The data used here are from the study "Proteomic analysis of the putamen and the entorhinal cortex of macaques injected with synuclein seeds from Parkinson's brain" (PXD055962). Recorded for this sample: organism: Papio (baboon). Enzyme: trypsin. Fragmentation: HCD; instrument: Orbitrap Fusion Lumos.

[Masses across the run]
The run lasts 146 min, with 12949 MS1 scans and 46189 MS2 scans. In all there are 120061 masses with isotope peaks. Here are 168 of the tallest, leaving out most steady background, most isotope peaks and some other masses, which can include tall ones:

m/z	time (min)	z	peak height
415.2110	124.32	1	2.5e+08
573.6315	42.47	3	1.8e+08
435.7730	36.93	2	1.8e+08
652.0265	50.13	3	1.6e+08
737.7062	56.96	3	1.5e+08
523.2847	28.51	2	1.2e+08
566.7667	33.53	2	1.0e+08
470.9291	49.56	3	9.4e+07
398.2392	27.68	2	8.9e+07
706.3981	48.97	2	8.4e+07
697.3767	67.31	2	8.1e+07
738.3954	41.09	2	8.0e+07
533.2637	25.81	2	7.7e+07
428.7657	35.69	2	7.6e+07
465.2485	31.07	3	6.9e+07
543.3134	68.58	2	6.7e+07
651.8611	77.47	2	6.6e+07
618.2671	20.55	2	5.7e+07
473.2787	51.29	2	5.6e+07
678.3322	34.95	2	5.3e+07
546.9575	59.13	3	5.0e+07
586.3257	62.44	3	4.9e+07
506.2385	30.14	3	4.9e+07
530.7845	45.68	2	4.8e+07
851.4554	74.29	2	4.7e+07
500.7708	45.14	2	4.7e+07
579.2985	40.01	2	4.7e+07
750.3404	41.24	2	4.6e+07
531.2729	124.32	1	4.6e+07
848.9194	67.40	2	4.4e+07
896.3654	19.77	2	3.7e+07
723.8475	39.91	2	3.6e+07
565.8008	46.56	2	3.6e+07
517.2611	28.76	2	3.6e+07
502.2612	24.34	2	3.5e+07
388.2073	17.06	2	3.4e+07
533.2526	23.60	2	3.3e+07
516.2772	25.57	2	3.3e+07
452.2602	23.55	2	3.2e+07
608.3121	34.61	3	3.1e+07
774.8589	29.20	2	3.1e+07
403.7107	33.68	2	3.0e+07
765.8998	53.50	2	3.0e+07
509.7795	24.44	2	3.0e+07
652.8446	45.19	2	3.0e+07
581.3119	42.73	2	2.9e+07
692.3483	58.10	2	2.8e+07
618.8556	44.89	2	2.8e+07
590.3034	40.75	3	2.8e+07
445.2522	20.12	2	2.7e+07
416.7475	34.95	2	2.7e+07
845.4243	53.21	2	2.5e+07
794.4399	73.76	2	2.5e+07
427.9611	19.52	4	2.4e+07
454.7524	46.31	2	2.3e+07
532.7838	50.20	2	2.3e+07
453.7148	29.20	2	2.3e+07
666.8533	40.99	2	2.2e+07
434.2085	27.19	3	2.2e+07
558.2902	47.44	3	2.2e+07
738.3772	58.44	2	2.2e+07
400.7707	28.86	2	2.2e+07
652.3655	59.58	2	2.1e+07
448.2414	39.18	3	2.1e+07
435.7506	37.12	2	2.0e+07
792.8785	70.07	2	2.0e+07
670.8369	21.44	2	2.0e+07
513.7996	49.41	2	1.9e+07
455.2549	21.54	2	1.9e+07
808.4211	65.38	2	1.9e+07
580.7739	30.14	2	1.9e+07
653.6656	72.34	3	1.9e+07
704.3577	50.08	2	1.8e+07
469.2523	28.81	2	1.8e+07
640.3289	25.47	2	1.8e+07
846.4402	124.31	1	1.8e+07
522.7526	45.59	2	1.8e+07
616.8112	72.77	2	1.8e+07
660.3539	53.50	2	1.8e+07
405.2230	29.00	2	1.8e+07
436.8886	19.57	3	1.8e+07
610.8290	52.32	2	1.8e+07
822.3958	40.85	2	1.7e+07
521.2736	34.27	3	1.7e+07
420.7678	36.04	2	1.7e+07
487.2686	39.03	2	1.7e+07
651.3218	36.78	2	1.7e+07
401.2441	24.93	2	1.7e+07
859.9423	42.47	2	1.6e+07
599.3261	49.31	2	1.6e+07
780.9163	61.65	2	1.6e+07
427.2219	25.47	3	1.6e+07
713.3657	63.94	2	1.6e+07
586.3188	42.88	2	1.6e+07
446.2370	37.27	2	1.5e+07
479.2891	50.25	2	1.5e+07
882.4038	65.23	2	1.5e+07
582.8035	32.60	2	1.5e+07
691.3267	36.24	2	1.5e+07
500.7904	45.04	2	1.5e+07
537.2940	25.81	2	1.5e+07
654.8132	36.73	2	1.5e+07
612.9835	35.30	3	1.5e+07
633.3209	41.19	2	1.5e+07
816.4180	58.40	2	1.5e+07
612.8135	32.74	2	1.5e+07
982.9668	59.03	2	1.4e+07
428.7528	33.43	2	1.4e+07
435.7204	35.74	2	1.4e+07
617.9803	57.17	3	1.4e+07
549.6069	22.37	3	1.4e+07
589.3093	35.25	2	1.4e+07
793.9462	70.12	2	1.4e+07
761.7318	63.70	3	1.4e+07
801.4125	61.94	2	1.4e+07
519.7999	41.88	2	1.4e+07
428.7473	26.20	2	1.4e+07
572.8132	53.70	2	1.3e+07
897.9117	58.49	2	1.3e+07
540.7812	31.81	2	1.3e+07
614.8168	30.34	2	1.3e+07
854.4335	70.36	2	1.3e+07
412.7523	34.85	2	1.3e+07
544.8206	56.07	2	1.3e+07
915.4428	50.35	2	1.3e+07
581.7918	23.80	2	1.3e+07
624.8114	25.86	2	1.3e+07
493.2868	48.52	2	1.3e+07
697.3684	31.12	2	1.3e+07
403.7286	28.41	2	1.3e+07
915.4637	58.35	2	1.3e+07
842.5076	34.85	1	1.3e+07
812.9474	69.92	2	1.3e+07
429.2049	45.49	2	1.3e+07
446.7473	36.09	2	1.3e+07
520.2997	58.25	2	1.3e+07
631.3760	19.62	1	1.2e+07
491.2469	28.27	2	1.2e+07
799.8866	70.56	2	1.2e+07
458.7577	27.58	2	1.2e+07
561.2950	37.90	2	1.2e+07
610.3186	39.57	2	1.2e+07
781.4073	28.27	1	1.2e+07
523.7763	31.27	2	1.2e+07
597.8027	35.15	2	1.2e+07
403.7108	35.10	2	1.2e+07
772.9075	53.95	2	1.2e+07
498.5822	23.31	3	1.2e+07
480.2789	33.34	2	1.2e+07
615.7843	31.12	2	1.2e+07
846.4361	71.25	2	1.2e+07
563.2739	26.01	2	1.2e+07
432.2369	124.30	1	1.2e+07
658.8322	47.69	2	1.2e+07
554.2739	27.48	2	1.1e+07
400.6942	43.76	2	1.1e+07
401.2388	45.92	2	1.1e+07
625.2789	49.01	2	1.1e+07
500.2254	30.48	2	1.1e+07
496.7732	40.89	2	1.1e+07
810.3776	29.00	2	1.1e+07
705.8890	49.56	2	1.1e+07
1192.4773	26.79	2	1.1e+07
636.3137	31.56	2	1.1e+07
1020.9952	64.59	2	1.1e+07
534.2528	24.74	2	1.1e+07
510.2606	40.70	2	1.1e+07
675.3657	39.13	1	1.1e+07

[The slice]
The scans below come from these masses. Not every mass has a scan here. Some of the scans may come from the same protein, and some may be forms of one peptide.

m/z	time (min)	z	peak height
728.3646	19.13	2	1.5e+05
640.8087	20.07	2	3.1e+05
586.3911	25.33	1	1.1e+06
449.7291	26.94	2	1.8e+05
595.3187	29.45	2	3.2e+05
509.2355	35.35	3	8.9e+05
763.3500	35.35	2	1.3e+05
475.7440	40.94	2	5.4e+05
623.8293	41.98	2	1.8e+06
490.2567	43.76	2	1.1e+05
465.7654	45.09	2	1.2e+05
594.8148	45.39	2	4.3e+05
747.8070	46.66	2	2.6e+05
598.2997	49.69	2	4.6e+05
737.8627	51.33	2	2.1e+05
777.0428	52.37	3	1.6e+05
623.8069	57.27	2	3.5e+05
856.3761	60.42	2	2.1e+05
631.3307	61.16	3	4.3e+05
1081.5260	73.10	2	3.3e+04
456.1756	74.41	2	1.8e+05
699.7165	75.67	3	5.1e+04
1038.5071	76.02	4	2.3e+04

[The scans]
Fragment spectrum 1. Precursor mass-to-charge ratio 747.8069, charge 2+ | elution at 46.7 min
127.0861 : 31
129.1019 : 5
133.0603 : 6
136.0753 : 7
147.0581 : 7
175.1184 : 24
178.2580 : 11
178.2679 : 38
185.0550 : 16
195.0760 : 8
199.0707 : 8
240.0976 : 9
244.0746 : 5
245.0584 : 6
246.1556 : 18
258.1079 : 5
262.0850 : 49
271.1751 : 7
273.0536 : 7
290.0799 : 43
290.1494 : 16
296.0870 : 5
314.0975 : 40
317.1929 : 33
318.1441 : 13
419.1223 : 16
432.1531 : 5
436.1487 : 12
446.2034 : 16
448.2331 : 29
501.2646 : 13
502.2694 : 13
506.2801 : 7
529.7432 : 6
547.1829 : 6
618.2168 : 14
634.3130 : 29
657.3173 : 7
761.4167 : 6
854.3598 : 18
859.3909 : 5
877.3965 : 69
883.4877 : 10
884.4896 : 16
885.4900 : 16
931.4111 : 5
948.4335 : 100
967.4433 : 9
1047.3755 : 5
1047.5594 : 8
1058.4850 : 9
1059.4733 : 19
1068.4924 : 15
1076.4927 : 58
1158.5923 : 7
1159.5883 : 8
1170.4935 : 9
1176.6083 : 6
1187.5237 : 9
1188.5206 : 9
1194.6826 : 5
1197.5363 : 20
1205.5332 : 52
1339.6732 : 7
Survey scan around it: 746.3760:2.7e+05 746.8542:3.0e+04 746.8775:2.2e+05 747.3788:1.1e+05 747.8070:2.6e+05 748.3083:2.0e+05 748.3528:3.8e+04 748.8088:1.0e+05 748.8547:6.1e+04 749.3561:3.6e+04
Fragment matches: no assignments
Sequence: unknown

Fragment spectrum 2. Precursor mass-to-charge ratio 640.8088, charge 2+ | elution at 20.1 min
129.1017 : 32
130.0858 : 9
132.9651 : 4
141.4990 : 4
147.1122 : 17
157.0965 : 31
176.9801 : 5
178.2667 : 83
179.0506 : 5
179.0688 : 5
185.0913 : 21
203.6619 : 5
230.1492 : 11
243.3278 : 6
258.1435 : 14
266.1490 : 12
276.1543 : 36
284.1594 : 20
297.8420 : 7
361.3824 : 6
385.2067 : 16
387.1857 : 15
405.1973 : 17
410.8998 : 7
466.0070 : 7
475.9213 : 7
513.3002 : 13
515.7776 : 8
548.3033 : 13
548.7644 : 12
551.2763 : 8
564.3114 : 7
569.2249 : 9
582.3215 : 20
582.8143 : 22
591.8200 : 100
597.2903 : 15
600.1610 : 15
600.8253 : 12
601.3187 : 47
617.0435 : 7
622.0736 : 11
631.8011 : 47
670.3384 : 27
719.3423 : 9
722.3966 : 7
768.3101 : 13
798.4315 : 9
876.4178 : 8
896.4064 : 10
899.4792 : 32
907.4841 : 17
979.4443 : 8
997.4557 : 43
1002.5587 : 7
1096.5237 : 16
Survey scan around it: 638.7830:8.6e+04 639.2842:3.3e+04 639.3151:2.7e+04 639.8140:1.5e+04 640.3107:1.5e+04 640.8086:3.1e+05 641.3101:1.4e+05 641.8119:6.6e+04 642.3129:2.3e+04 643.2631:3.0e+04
Fragment matches:
ion	m/z
y1-18	129.1017
y1-17	130.0858
y1	147.1122
a2	157.0965
b2	185.0913
int(TK)	230.1492
y2-18	258.1435
b3-18	266.1490
y2	276.1543
b3	284.1594
b4	385.2067
y3-18	387.1857
y3	405.1973
b5	513.3002
y10-98^2	548.3033
y9^2	548.7644
b6-98	582.3215
precursor-98^2	591.8200
y10^2	597.2903
y5	601.3187
precursor-18^2	631.8011
y6-98	670.3384
y6	768.3101
y7-98	798.4315
b8	876.4178
y7	896.4064
y8-98	899.4792
b9-98	907.4841
y8-18	979.4443
y8	997.4557
y9	1096.5237
Sequence: SPVTKS[Phospho]PVEEK
Probability: 99%

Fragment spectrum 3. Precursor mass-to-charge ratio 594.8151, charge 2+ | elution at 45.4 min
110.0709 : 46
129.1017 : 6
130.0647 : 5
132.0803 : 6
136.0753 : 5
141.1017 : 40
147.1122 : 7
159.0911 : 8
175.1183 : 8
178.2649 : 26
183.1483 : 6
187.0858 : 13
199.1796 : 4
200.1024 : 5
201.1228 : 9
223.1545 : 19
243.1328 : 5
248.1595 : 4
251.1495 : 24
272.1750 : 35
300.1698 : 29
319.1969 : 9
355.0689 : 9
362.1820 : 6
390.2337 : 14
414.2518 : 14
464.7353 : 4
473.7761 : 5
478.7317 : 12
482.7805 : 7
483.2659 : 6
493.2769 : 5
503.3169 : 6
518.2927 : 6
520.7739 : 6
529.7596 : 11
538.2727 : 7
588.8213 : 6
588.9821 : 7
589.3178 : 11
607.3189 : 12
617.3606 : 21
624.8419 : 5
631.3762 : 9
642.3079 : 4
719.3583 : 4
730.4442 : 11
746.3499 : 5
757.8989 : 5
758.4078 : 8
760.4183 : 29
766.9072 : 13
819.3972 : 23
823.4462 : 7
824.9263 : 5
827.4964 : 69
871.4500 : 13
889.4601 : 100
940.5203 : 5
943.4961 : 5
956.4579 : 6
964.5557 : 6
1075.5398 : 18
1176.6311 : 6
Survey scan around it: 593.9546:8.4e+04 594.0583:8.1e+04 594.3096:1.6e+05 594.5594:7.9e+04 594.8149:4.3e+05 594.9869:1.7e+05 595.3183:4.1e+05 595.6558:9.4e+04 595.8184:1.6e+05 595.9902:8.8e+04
Fragment matches:
ion	m/z
y1-18	129.1017
y1	147.1122
immonium W	159.0911
y2	248.1595
a2	272.1750
b2	300.1698
y3	319.1969
y4	390.2337
y5	503.3169
y9-17^2	529.7596
y9^2	538.2727
y6	631.3762
y7	760.4183
y8-18	871.4500
y8	889.4601
y9	1075.5398
Sequence: LWEEQLAATK
Probability: 99%
Another precursor seems to contribute: HLEINPDHPIVETLR, 3+, precursor 594.99. Ions: y1 175.1183, b2 251.1495, b4 493.2769, y4 518.2927, b5 607.3189, y5 617.3606, y6 730.4442, b7 819.3972, y7 827.4964, b8 956.4579, y8 964.5557, y10 1176.6311

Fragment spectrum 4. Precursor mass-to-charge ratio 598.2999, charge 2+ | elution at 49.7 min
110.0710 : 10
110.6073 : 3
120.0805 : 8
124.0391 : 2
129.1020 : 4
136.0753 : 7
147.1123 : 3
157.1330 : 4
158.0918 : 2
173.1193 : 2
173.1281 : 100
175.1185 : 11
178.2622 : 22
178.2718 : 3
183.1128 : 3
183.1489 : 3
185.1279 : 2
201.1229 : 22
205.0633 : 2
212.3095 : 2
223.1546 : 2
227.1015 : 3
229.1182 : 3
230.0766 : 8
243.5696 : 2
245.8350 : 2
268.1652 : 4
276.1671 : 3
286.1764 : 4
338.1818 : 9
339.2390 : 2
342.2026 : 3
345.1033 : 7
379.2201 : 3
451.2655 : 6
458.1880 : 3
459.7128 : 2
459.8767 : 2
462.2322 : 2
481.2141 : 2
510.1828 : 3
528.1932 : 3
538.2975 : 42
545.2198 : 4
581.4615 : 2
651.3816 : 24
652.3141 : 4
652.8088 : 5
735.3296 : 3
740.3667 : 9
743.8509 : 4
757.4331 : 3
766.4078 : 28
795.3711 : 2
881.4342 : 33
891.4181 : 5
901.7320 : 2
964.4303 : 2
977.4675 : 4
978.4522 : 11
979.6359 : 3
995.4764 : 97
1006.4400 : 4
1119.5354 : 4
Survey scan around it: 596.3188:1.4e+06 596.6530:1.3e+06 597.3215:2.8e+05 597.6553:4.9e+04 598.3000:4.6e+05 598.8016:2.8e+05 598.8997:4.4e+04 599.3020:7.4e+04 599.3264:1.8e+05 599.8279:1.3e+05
Fragment matches:
ion	m/z
immonium Y	136.0753
y1-17	158.0918
a2	173.1281
y1	175.1185
b2-18	183.1128
b2	201.1229
int(DI)	229.1182
int(ND)	230.0766
y2	338.1818
int(NDD)	345.1033
y3	451.2655
int(LNDD)	458.1880
b5-17	528.1932
y4	538.2975
b5	545.2198
y5	651.3816
y6	766.4078
y7	881.4342
y8-18	977.4675
y8-17	978.4522
y8	995.4764
Sequence: SLNDDISLYR
Probability: 99%

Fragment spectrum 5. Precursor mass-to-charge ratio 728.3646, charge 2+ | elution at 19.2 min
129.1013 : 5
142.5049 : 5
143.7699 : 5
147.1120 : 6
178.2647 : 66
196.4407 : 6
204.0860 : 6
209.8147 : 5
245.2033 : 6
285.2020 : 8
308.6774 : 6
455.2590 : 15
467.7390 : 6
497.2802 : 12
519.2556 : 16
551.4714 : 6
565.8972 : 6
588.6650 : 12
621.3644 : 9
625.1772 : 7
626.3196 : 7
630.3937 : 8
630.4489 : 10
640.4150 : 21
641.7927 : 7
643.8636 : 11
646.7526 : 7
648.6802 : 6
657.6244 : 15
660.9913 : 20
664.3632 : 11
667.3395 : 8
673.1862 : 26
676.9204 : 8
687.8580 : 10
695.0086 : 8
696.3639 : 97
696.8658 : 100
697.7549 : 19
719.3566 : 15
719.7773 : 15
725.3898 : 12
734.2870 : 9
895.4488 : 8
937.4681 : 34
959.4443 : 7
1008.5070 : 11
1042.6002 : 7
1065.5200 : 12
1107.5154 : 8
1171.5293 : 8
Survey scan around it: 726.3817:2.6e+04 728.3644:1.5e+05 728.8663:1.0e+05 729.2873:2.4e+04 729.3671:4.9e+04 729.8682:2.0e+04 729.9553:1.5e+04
Fragment matches:
ion	m/z
y1-18	129.1013
y1	147.1120
y12-17^2	641.7927
precursor-18^2	719.3566
b8	937.4681
y9	1008.5070
y10	1065.5200
Sequence: RFSGC[Propionamide]TLTDGSLK
Probability: 35%

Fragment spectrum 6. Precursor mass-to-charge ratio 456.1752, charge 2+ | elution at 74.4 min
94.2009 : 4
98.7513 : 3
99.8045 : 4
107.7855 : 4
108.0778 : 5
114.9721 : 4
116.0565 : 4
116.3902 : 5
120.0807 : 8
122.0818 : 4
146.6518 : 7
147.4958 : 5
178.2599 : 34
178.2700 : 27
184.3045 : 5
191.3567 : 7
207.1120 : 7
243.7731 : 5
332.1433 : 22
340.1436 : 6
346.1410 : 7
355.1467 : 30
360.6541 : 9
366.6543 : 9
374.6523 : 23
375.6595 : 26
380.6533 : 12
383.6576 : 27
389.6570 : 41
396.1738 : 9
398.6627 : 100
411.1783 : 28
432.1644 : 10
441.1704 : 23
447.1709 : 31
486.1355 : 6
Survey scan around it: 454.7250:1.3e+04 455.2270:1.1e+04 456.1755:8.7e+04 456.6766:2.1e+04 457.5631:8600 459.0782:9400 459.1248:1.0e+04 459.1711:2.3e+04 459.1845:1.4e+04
Fragment matches:
ion	m/z
y3	332.1433
y4	447.1709
Sequence: GPM[Oxidation]YDDPT
Probability: 30%

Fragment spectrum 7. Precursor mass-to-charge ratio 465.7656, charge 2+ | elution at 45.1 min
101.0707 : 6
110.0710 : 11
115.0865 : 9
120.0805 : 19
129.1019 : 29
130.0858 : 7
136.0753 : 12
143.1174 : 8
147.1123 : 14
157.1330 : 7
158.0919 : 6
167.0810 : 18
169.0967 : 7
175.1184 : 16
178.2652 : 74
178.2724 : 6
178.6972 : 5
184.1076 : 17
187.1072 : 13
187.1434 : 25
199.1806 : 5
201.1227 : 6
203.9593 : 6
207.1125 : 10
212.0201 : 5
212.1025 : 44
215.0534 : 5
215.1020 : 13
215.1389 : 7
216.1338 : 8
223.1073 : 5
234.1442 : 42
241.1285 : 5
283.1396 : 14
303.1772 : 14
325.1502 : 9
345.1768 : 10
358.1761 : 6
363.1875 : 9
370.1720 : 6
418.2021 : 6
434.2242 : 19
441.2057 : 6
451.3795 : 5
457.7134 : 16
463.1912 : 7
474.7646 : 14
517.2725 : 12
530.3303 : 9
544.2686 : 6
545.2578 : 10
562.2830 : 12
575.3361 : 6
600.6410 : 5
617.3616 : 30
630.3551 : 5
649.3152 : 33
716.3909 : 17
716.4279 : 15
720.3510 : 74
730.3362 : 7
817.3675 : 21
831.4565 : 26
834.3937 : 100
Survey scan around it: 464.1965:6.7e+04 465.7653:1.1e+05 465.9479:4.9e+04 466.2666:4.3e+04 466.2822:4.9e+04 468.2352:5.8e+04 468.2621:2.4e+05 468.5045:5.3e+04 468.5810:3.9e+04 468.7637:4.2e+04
Fragment matches:
ion	m/z
y1-17	158.0919
y1	175.1184
a2	187.1072
b2	215.1020
y4	530.3303
y5	617.3616
y6	716.4279
y7	831.4565
Sequence: VDVSLIER
Probability: 90%

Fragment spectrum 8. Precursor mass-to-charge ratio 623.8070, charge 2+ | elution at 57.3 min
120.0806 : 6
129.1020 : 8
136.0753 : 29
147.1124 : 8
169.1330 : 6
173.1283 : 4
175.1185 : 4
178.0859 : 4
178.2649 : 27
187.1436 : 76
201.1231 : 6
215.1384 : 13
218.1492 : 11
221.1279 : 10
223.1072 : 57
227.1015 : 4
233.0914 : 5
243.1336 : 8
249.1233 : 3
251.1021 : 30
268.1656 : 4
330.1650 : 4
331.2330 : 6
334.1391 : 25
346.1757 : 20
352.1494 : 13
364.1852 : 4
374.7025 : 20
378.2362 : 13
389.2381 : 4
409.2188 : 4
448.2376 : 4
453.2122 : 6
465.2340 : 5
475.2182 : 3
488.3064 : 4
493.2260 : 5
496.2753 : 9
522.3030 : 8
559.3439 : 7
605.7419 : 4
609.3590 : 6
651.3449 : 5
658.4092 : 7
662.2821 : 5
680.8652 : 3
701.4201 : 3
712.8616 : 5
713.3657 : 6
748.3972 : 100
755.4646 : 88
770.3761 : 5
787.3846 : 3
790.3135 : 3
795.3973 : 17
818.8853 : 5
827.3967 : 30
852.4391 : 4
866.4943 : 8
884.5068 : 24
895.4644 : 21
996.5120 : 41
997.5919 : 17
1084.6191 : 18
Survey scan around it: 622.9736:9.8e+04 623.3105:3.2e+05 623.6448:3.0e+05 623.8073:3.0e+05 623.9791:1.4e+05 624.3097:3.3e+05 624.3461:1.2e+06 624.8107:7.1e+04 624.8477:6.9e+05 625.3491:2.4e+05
Fragment matches:
ion	m/z
immonium F	120.0806
immonium Y	136.0753
y1	175.1185
int(EL-28)	215.1384
int(TF-28)	221.1279
a2	223.1072
int(PE)	227.1015
b2-18	233.0914
int(EL)	243.1336
int(TF)	249.1233
b2	251.1021
b3-18	334.1391
int(TFP)	346.1757
b3	352.1494
y6^2	374.7025
y3	409.2188
y7^2	448.2376
int(TFPE)	475.2182
y4	522.3030
y5	651.3449
y6	748.3972
y7	895.4644
y8	996.5120
Sequence: SYTFPELAYR
Probability: 99%
Another precursor seems to contribute: YSLEPVAVELK, 2+, precursor 624.35. Ions: y1 147.1124, b3 364.1852, y3 389.2381, y4 488.3064, b4 493.2260, y5 559.3439, y6 658.4092, y7 755.4646, y8 884.5068, y9 997.5919, y10 1084.6191

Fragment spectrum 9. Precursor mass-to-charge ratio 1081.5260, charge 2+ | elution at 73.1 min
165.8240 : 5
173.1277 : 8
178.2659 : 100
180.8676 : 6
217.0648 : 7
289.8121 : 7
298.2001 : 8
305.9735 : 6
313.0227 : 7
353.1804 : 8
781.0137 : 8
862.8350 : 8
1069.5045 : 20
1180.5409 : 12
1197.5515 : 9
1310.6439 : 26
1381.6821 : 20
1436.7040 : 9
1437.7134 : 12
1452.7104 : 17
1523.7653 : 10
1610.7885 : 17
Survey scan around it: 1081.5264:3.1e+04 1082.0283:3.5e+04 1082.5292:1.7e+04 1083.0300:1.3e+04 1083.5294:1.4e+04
Fragment matches:
ion	m/z
a2	173.1277
y9	1069.5045
y10-17	1180.5409
y10	1197.5515
y11	1310.6439
y12	1381.6821
y13	1452.7104
y14	1523.7653
y15	1610.7885
Sequence: SLSTYSAAALQSDLEDSLYK
Probability: 90%

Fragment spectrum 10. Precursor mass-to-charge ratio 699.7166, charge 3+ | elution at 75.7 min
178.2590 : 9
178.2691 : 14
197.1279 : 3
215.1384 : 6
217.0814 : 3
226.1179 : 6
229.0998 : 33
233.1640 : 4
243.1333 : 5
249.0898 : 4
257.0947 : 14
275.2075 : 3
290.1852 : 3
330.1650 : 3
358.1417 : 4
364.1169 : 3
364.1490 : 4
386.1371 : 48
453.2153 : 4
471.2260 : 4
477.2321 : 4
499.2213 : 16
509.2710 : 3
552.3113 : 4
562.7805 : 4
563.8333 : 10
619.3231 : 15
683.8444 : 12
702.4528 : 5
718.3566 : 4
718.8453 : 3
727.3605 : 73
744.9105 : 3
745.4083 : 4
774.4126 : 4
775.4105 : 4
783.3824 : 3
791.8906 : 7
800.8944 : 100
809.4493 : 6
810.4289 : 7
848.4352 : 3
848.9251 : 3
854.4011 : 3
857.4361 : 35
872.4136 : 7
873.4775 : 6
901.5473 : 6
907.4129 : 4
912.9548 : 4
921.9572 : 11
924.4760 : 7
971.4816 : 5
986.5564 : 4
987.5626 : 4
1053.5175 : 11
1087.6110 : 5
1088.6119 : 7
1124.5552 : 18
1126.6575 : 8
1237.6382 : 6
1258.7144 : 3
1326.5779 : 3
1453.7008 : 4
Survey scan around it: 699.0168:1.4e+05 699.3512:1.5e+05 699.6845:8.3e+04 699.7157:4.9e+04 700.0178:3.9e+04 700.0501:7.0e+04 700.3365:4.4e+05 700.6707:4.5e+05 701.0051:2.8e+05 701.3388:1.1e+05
Fragment matches:
ion	m/z
y3^2	197.1279
b2	226.1179
b5	509.2710
y10^2	563.8333
y6	702.4528
b8-18	854.4011
b8	872.4136
y8	901.5473
b9	971.4816
y10	1126.6575
Sequence: [Carbamidomethyl]-APPSVFSEVPQAQPVLVFK
Probability: 40%

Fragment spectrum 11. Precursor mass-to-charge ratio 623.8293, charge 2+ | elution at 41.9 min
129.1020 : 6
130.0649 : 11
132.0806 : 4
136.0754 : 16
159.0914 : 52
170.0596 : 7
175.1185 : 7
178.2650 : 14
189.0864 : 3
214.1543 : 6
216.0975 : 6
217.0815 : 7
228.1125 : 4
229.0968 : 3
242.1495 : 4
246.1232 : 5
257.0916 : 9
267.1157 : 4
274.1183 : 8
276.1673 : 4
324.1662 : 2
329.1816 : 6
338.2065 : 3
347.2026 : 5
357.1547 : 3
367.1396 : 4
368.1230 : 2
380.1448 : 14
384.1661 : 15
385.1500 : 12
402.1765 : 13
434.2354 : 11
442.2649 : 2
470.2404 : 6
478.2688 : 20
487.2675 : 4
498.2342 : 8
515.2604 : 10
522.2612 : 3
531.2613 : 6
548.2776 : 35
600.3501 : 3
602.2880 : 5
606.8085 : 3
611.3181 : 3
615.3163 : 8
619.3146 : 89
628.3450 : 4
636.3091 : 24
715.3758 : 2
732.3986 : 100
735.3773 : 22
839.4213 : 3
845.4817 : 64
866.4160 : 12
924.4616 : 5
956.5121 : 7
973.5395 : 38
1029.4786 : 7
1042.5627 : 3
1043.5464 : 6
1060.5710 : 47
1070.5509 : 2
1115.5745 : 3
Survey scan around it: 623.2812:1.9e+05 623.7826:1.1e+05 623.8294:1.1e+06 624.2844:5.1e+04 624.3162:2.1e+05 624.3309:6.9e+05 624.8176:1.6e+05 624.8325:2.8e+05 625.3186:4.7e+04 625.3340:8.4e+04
Fragment matches:
ion	m/z
immonium W	159.0914
y1	175.1185
int(QL-28)	214.1543
int(SQ)	216.0975
int(QL)	242.1495
a2	246.1232
b2	274.1183
y2	276.1673
int(SQL)	329.1816
y3	347.2026
b3-18	384.1661
b3-17	385.1500
b3	402.1765
y4	434.2354
int(SQLL)	442.2649
y9-18^2	478.2688
a4	487.2675
b4-17	498.2342
b4	515.2604
y5	548.2776
a5	600.3501
y6-17	602.2880
b5-17	611.3181
precursor-17^2	615.3163
y6	619.3146
b5	628.3450
y7-17	715.3758
y7	732.3986
y8	845.4817
y9-17	956.5121
y9	973.5395
y10-18	1042.5627
y10-17	1043.5464
y10	1060.5710
Sequence: WSQLLANSATR
Probability: 99%
Another precursor seems to contribute: TDYMVGSYGPR, 2+, precursor 623.28. Ions: b2 217.0815, b3 380.1448, y6 636.3091, y7 735.3773, y8 866.4160, y9 1029.4786

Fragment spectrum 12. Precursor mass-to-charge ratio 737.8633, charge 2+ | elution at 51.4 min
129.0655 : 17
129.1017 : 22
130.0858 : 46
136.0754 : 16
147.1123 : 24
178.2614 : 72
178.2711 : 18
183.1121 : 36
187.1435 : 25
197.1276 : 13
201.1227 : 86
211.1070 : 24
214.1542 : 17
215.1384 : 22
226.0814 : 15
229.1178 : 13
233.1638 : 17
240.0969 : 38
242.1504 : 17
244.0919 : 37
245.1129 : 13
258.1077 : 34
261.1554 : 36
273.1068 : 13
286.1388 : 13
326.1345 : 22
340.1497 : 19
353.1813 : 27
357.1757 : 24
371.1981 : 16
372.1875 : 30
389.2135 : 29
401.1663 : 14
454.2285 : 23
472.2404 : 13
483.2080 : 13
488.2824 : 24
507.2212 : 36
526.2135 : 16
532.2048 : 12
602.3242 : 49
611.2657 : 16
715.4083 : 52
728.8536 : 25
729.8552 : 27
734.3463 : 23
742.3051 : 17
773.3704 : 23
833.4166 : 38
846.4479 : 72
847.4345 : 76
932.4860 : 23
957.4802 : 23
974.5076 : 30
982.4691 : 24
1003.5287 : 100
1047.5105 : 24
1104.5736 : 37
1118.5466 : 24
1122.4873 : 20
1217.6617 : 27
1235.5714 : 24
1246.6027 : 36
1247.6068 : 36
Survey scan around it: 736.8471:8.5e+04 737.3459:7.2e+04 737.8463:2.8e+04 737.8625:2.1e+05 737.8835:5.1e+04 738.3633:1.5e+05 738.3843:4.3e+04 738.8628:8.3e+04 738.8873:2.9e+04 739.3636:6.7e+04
Fragment matches:
ion	m/z
y1-18	129.1017
y1-17	130.0858
y1	147.1123
b2-18	226.0814
b2	244.0919
int(ADV)	286.1388
b3-17	340.1497
b3	357.1757
y4	507.2212
b5-17	526.2135
precursor-18^2	728.8536
y6	734.3463
y7	833.4166
y8	932.4860
y9	1047.5105
y10	1118.5466
Sequence: QDLADVVQVC[Carbamidomethyl]E[Methyl]GK
Probability: 85%

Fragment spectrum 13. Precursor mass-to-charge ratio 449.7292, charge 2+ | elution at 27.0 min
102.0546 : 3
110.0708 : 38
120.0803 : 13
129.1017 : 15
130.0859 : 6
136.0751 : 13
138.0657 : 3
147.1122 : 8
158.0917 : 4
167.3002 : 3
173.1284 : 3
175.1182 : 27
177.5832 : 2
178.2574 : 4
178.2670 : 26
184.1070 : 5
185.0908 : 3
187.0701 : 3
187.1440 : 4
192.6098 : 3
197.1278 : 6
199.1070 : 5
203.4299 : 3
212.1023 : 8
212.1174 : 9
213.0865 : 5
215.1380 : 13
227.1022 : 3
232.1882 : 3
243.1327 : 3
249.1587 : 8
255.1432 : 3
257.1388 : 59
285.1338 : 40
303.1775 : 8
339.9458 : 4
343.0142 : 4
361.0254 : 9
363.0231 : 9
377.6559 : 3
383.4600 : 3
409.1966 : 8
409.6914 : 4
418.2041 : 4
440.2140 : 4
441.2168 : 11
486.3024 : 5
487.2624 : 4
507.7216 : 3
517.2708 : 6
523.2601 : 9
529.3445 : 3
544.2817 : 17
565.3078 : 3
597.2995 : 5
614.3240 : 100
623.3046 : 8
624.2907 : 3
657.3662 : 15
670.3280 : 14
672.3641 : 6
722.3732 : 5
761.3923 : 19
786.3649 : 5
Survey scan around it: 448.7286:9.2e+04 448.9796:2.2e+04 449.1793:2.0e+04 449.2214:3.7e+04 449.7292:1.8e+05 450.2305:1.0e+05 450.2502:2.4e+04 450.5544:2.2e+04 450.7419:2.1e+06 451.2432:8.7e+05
Fragment matches:
ion	m/z
immonium H	110.0708
immonium F	120.0803
y1-17	158.0917
y1	175.1182
int(PN-28)	184.1070
int(PN)	212.1023
a2	257.1388
b2	285.1338
int(PNID)	440.2140
precursor-17^2	441.2168
y4	517.2708
y5-17	597.2995
y5	614.3240
y6	761.3923
Sequence: HFPNIDR
Probability: 98%

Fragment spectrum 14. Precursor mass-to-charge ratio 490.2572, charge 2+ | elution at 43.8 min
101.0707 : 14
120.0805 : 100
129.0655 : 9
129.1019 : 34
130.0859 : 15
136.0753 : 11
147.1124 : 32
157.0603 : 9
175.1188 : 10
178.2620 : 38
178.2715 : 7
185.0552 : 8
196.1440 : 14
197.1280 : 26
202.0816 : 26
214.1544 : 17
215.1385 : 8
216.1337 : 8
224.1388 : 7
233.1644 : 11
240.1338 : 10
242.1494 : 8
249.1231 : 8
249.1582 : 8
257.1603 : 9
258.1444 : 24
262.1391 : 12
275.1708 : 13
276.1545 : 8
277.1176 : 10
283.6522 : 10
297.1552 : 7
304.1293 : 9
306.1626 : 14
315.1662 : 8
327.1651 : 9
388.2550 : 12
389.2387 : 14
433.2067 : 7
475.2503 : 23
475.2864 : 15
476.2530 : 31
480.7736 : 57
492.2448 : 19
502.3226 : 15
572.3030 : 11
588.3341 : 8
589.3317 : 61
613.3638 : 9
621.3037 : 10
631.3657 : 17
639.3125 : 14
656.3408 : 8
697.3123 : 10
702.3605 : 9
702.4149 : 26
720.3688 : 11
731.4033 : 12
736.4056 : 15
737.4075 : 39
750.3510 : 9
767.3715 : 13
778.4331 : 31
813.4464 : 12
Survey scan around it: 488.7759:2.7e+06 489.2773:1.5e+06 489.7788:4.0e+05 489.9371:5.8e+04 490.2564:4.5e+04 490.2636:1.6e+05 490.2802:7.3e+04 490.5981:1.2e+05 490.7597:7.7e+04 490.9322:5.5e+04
Fragment matches:
ion	m/z
immonium F	120.0805
y1-18	129.1019
y1-17	130.0859
y1	147.1124
b2-17	185.0552
b2	202.0816
y2-18	258.1444
y2	276.1545
y3	389.2387
y4	502.3226
y5	631.3657
y6	778.4331
Sequence: SNFELLEK
Probability: 99%
Another precursor seems to contribute: SKEFFQINSLQK, 3+, precursor 490.26. Ions: b2 216.1337, y2 275.1708, y3 388.2550, y4 475.2864, b4 492.2448, y5 589.3317, b5 639.3125, y6 702.4149, b6 767.3715

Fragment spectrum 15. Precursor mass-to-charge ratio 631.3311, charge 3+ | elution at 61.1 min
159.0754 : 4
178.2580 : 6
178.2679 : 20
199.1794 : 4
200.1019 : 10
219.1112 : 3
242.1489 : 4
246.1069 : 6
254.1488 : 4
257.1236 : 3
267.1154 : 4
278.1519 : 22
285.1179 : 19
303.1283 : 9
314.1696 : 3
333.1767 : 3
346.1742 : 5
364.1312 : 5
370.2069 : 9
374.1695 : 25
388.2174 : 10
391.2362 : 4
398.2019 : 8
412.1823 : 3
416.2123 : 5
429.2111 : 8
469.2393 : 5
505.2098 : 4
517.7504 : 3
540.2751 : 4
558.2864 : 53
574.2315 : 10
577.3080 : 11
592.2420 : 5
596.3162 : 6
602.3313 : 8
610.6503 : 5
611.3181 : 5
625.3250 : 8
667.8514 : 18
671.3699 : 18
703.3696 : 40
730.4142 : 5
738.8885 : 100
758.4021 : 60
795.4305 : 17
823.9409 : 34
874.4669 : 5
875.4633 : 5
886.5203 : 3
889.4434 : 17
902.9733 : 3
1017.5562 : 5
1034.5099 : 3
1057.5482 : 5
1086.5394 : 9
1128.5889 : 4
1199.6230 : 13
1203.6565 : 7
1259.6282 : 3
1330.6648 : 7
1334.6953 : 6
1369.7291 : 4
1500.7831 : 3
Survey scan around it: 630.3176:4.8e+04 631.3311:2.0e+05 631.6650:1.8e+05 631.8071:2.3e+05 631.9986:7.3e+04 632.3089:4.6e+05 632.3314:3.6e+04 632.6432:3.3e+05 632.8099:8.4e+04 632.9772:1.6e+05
Fragment matches:
ion	m/z
int(GT)	159.0754
int(GIA)	242.1489
b3	246.1069
y2	278.1519
b4-18	285.1179
b4	303.1283
a5	388.2174
y3	391.2362
b5-18	398.2019
b5	416.2123
b6-18	469.2393
b7-18	540.2751
b7	558.2864
y10^2	602.3313
precursor-18^3	625.3250
y11^2	667.8514
y12^2	703.3696
y6	730.4142
y13^2	738.8885
y14^2	795.4305
y15^2	823.9409
y16^2	874.4669
y7	886.5203
y17^2	902.9733
y8	1017.5562
y10	1203.6565
b13	1259.6282
y11	1334.6953
Sequence: SGTGIAAMSVMRPELIMK
Probability: 99%

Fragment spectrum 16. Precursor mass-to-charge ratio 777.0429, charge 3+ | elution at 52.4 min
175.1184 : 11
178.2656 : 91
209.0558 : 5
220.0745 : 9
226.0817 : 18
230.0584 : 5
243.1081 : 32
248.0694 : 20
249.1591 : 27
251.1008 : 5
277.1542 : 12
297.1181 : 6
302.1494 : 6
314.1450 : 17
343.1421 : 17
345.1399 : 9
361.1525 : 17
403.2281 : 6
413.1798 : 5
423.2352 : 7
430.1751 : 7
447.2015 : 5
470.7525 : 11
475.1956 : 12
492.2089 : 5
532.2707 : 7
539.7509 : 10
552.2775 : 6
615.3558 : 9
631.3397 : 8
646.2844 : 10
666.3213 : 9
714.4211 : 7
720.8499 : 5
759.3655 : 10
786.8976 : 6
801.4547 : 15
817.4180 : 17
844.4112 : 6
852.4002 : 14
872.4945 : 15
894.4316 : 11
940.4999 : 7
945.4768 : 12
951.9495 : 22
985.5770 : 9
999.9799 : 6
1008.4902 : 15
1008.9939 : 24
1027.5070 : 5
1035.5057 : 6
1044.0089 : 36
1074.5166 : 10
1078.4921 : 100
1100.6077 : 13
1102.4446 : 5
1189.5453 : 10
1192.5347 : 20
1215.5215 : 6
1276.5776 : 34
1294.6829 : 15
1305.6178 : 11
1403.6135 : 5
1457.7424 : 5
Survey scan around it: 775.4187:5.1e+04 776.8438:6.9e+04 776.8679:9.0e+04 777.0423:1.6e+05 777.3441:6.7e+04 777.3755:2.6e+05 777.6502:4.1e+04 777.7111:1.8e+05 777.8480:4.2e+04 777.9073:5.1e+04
Fragment matches:
ion	m/z
y1	175.1184
b2-17	226.0817
b2	243.1081
b3-17	297.1181
b3	314.1450
y5	615.3558
y6	714.4211
y7	801.4547
y8	872.4945
y16^2	894.4316
y17^2	951.9495
y9	985.5770
y18-17^2	999.9799
y18^2	1008.4902
y18^2+i	1008.9939
y19^2	1044.0089
y10	1100.6077
y12	1294.6829
y13	1457.7424
Sequence: NQALN[Deamidated]TDNYGHDLASVQALQR
Probability: 60%
Not ruled out: NQALNTDN[Deamidated]YGHDLASVQALQR (confidence 35%)
The doubt is over which residue is modified.

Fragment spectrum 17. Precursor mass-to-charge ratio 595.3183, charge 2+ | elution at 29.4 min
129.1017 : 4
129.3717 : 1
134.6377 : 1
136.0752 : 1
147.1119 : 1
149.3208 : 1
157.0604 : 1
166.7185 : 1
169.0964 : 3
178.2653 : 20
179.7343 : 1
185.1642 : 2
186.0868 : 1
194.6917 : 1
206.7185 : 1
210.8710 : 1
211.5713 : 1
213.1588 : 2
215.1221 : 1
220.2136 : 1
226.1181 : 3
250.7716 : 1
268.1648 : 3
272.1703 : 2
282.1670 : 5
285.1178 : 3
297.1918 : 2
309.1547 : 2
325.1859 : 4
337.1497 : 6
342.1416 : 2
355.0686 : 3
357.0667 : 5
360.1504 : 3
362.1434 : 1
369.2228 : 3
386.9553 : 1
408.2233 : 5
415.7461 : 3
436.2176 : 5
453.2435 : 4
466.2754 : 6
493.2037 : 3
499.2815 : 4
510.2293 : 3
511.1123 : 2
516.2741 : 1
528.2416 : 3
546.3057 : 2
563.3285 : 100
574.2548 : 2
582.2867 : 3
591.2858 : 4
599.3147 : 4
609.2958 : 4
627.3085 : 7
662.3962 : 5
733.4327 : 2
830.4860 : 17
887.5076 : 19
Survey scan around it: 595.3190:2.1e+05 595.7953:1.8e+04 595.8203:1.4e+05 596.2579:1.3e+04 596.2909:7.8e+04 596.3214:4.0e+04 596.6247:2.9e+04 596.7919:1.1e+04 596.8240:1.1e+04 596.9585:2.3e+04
Fragment matches:
ion	m/z
b2-18	157.0604
int(PA)	169.0964
int(QG)	186.0868
int(GPA)	226.1181
int(PAV)	268.1648
y2	272.1703
b3-18	285.1178
int(GPAV)	325.1859
b4-18	342.1416
b4	360.1504
y3	369.2228
y8^2	415.7461
y4	466.2754
b6-18	510.2293
b6	528.2416
y5-17	546.3057
y5	563.3285
a7	599.3147
b7-18	609.2958
b7	627.3085
y6	662.3962
y7	733.4327
y8	830.4860
y9	887.5076
Sequence: SSQGPAVPPPPR
Probability: 99%

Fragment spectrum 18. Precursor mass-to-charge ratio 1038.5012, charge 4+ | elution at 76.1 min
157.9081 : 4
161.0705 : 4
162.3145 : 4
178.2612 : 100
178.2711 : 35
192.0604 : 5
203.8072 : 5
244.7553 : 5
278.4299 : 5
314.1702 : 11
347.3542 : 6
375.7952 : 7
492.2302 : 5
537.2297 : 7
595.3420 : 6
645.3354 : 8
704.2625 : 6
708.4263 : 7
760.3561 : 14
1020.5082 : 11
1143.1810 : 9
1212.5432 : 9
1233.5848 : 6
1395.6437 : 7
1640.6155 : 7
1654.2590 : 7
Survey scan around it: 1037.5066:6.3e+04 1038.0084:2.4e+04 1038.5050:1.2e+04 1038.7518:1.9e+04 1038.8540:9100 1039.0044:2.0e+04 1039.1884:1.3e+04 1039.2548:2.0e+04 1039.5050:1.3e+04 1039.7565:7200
Fragment matches:
ion	m/z
b3	314.1702
y6	645.3354
b7	708.4263
y7	760.3561
y9	1020.5082
Sequence: EALLPLAPPQPASPAEEDKM[Oxidation]PPYDEQTQAFIDAAQEAR
Probability: 60%

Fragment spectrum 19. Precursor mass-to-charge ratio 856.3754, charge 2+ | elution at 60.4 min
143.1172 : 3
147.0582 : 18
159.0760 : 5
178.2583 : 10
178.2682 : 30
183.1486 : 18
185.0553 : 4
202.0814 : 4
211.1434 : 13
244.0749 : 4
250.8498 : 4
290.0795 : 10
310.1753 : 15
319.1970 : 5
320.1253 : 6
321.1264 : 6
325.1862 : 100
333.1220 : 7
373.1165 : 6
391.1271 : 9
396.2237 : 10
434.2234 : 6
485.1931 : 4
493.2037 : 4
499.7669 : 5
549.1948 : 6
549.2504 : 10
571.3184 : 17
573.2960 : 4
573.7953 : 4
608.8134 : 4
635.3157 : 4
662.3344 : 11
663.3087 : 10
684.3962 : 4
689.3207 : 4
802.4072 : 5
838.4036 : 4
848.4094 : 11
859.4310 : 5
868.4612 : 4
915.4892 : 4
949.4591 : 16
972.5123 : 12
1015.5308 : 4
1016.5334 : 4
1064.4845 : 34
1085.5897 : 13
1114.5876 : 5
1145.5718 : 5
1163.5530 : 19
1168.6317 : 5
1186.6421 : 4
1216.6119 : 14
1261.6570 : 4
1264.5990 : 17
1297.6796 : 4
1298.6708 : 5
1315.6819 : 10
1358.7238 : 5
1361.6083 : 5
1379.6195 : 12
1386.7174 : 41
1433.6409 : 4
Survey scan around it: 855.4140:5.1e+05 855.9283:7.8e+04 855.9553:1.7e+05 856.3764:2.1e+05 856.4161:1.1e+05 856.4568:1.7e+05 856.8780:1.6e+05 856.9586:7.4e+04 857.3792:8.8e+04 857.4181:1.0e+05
Fragment matches:
ion	m/z
b2	159.0760
y3	319.1970
b3	333.1220
int(C[Propionamide]DT-18)	373.1165
int(C[Propionamide]DT)	391.1271
y4	434.2234
b5	549.1948
y5	549.2504
y6	662.3344
y7	848.4094
y8	949.4591
y9	1064.4845
y10	1163.5530
y11	1264.5990
y12-18	1361.6083
y12	1379.6195
Sequence: SAC[Propionamide]DTVDTWLDDTAK
Probability: 90%

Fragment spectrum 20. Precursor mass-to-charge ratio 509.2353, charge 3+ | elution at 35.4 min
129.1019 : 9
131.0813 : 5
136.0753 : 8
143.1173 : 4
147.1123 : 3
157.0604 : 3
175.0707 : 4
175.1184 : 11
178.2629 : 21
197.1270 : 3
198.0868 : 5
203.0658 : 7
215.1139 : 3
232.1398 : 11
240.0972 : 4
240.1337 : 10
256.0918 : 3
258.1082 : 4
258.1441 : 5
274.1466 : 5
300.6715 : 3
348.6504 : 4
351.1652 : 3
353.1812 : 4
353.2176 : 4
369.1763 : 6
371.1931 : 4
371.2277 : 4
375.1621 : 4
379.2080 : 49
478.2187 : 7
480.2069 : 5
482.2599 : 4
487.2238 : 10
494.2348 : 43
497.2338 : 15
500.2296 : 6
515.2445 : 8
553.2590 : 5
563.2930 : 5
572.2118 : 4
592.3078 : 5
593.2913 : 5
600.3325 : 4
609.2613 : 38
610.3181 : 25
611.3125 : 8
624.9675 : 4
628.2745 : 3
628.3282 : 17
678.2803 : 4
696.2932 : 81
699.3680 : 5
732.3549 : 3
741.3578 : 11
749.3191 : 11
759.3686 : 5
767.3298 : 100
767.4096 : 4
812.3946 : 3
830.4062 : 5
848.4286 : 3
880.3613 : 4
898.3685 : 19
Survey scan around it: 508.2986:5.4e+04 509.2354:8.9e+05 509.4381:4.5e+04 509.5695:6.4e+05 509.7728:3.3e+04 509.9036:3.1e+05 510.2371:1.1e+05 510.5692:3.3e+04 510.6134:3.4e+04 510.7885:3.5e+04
Fragment matches:
ion	m/z
int(SD-28)	175.0707
y1	175.1184
int(SD)	203.0658
y2-17	215.1139
y2	232.1398
int(EQ-18)	240.0972
b2-18	240.1337
int(EQ)	258.1082
b2	258.1441
y6^2	348.6504
int(EQL-18)	353.1812
b3-18	369.1763
int(EQL)	371.1931
y7-18^2	375.1621
y3	379.2080
y4	494.2348
b4-18	497.2338
b4	515.2445
a5	600.3325
y5	609.2613
b5-18	610.3181
b5	628.3282
y6-18	678.2803
y6	696.2932
b6-18	741.3578
y7-18	749.3191
b6	759.3686
y7	767.3298
b7-18	812.3946
b7	830.4062
y8-18	880.3613
y8	898.3685
Sequence: EKEQLMASDDFGR
Probability: 99%

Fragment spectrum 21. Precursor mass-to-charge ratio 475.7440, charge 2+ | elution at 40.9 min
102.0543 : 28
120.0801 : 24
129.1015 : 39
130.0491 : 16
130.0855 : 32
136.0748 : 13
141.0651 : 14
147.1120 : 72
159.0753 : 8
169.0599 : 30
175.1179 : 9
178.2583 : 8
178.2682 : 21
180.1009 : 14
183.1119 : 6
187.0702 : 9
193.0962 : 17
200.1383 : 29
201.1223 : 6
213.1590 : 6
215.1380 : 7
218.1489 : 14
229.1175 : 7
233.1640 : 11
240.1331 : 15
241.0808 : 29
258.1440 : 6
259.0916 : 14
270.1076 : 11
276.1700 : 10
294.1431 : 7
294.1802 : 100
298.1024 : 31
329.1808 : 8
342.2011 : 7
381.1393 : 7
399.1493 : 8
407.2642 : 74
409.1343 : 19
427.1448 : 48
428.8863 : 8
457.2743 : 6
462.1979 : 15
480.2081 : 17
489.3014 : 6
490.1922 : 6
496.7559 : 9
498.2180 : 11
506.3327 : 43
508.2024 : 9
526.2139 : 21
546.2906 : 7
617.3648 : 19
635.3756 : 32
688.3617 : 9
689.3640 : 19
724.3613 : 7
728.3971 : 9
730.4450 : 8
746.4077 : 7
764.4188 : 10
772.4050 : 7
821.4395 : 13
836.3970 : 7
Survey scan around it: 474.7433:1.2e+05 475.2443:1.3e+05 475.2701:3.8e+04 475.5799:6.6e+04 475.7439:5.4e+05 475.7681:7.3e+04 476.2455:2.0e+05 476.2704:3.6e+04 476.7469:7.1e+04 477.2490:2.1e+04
Fragment matches:
ion	m/z
a1	102.0543
immonium F	120.0801
y1-18	129.1015
y1-17	130.0855
y1	147.1120
a2	159.0753
b2-18	169.0599
b2	187.0702
int(EV-28)	201.1223
int(VL)	213.1590
int(EV)	229.1175
int(EE-18)	241.0808
int(EE)	259.0916
y2-18	276.1700
y2	294.1802
b3-18	298.1024
int(EVL)	342.2011
y3	407.2642
b4-18	427.1448
y4-17	489.3014
y4	506.3327
b5-18	526.2139
y5-18	617.3648
y5	635.3756
y6-18	746.4077
y6	764.4188
y7	821.4395
Sequence: EGEEVLFK
Probability: 99%

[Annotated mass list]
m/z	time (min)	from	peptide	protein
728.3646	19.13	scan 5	RFSGC[Propionamide]TLTDGSLK (only a guess)	VPS53, if the peptide is right
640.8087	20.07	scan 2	SPVTKS[Phospho]PVEEK	NEFM
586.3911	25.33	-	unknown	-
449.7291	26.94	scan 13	HFPNIDR	DYNC1H1
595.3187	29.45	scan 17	SSQGPAVPPPPR	TMEM163
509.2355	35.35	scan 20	EKEQLMASDDFGR	SPTAN1
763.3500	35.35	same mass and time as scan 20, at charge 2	EKEQLMASDDFGR	SPTAN1
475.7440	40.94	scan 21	EGEEVLFK	DYNC1H1
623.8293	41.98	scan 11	WSQLLANSATR	SPTAN1
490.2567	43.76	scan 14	SNFELLEK	PTK2B
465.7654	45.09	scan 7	VDVSLIER	VPS53
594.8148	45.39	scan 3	LWEEQLAATK	Glucosidase 2 subunit beta (A0A0A0MVU7)
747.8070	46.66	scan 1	unknown	-
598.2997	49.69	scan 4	SLNDDISLYR	ATP6V0C
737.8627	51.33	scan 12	QDLADVVQVC[Carbamidomethyl]E[Methyl]GK	DYNC1H1
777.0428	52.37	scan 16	NQALN[Deamidated]TDNYGHDLASVQALQR (site uncertain)	SPTAN1
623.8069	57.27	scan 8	SYTFPELAYR	FARSB
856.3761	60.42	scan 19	SAC[Propionamide]DTVDTWLDDTAK	DYNC1H1
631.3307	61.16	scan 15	SGTGIAAMSVMRPELIMK	ATP6V0C
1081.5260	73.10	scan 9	SLSTYSAAALQSDLEDSLYK	SRCIN1
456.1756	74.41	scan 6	GPM[Oxidation]YDDPT (only a guess)	MECP2, if the peptide is right
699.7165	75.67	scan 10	[Carbamidomethyl]-APPSVFSEVPQAQPVLVFK (only a guess)	GOT1, if the peptide is right
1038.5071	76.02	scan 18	EALLPLAPPQPASPAEEDKM[Oxidation]PPYDEQTQAFIDAAQEAR (uncertain)	Glucosidase 2 subunit beta (A0A0A0MVU7), if the peptide is right

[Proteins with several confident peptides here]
- Scans 4 and 15: 2 peptides of V-type proton ATPase proteolipid subunit (ATP6V0C, A0A096NL63, Papio anubis). These scans cover residues 37-54 and 79-88 of its 155 residues.
- Scans 11, 16 and 20: 3 peptides of Spectrin alpha chain, non-erythrocytic 1 (SPTAN1, A0A2I3M9C3, Papio anubis). These scans cover residues 409-421, 1389-1409 and 2206-2216 of its 2613 residues.
- Scans 12, 13, 19 and 21: 4 peptides of Cytoplasmic dynein 1 heavy chain 1 (DYNC1H1, A0A2I3M4W4, Papio anubis). These scans cover residues 1680-1687, 2857-2863, 4214-4228 and 4429-4441 of its 4646 residues.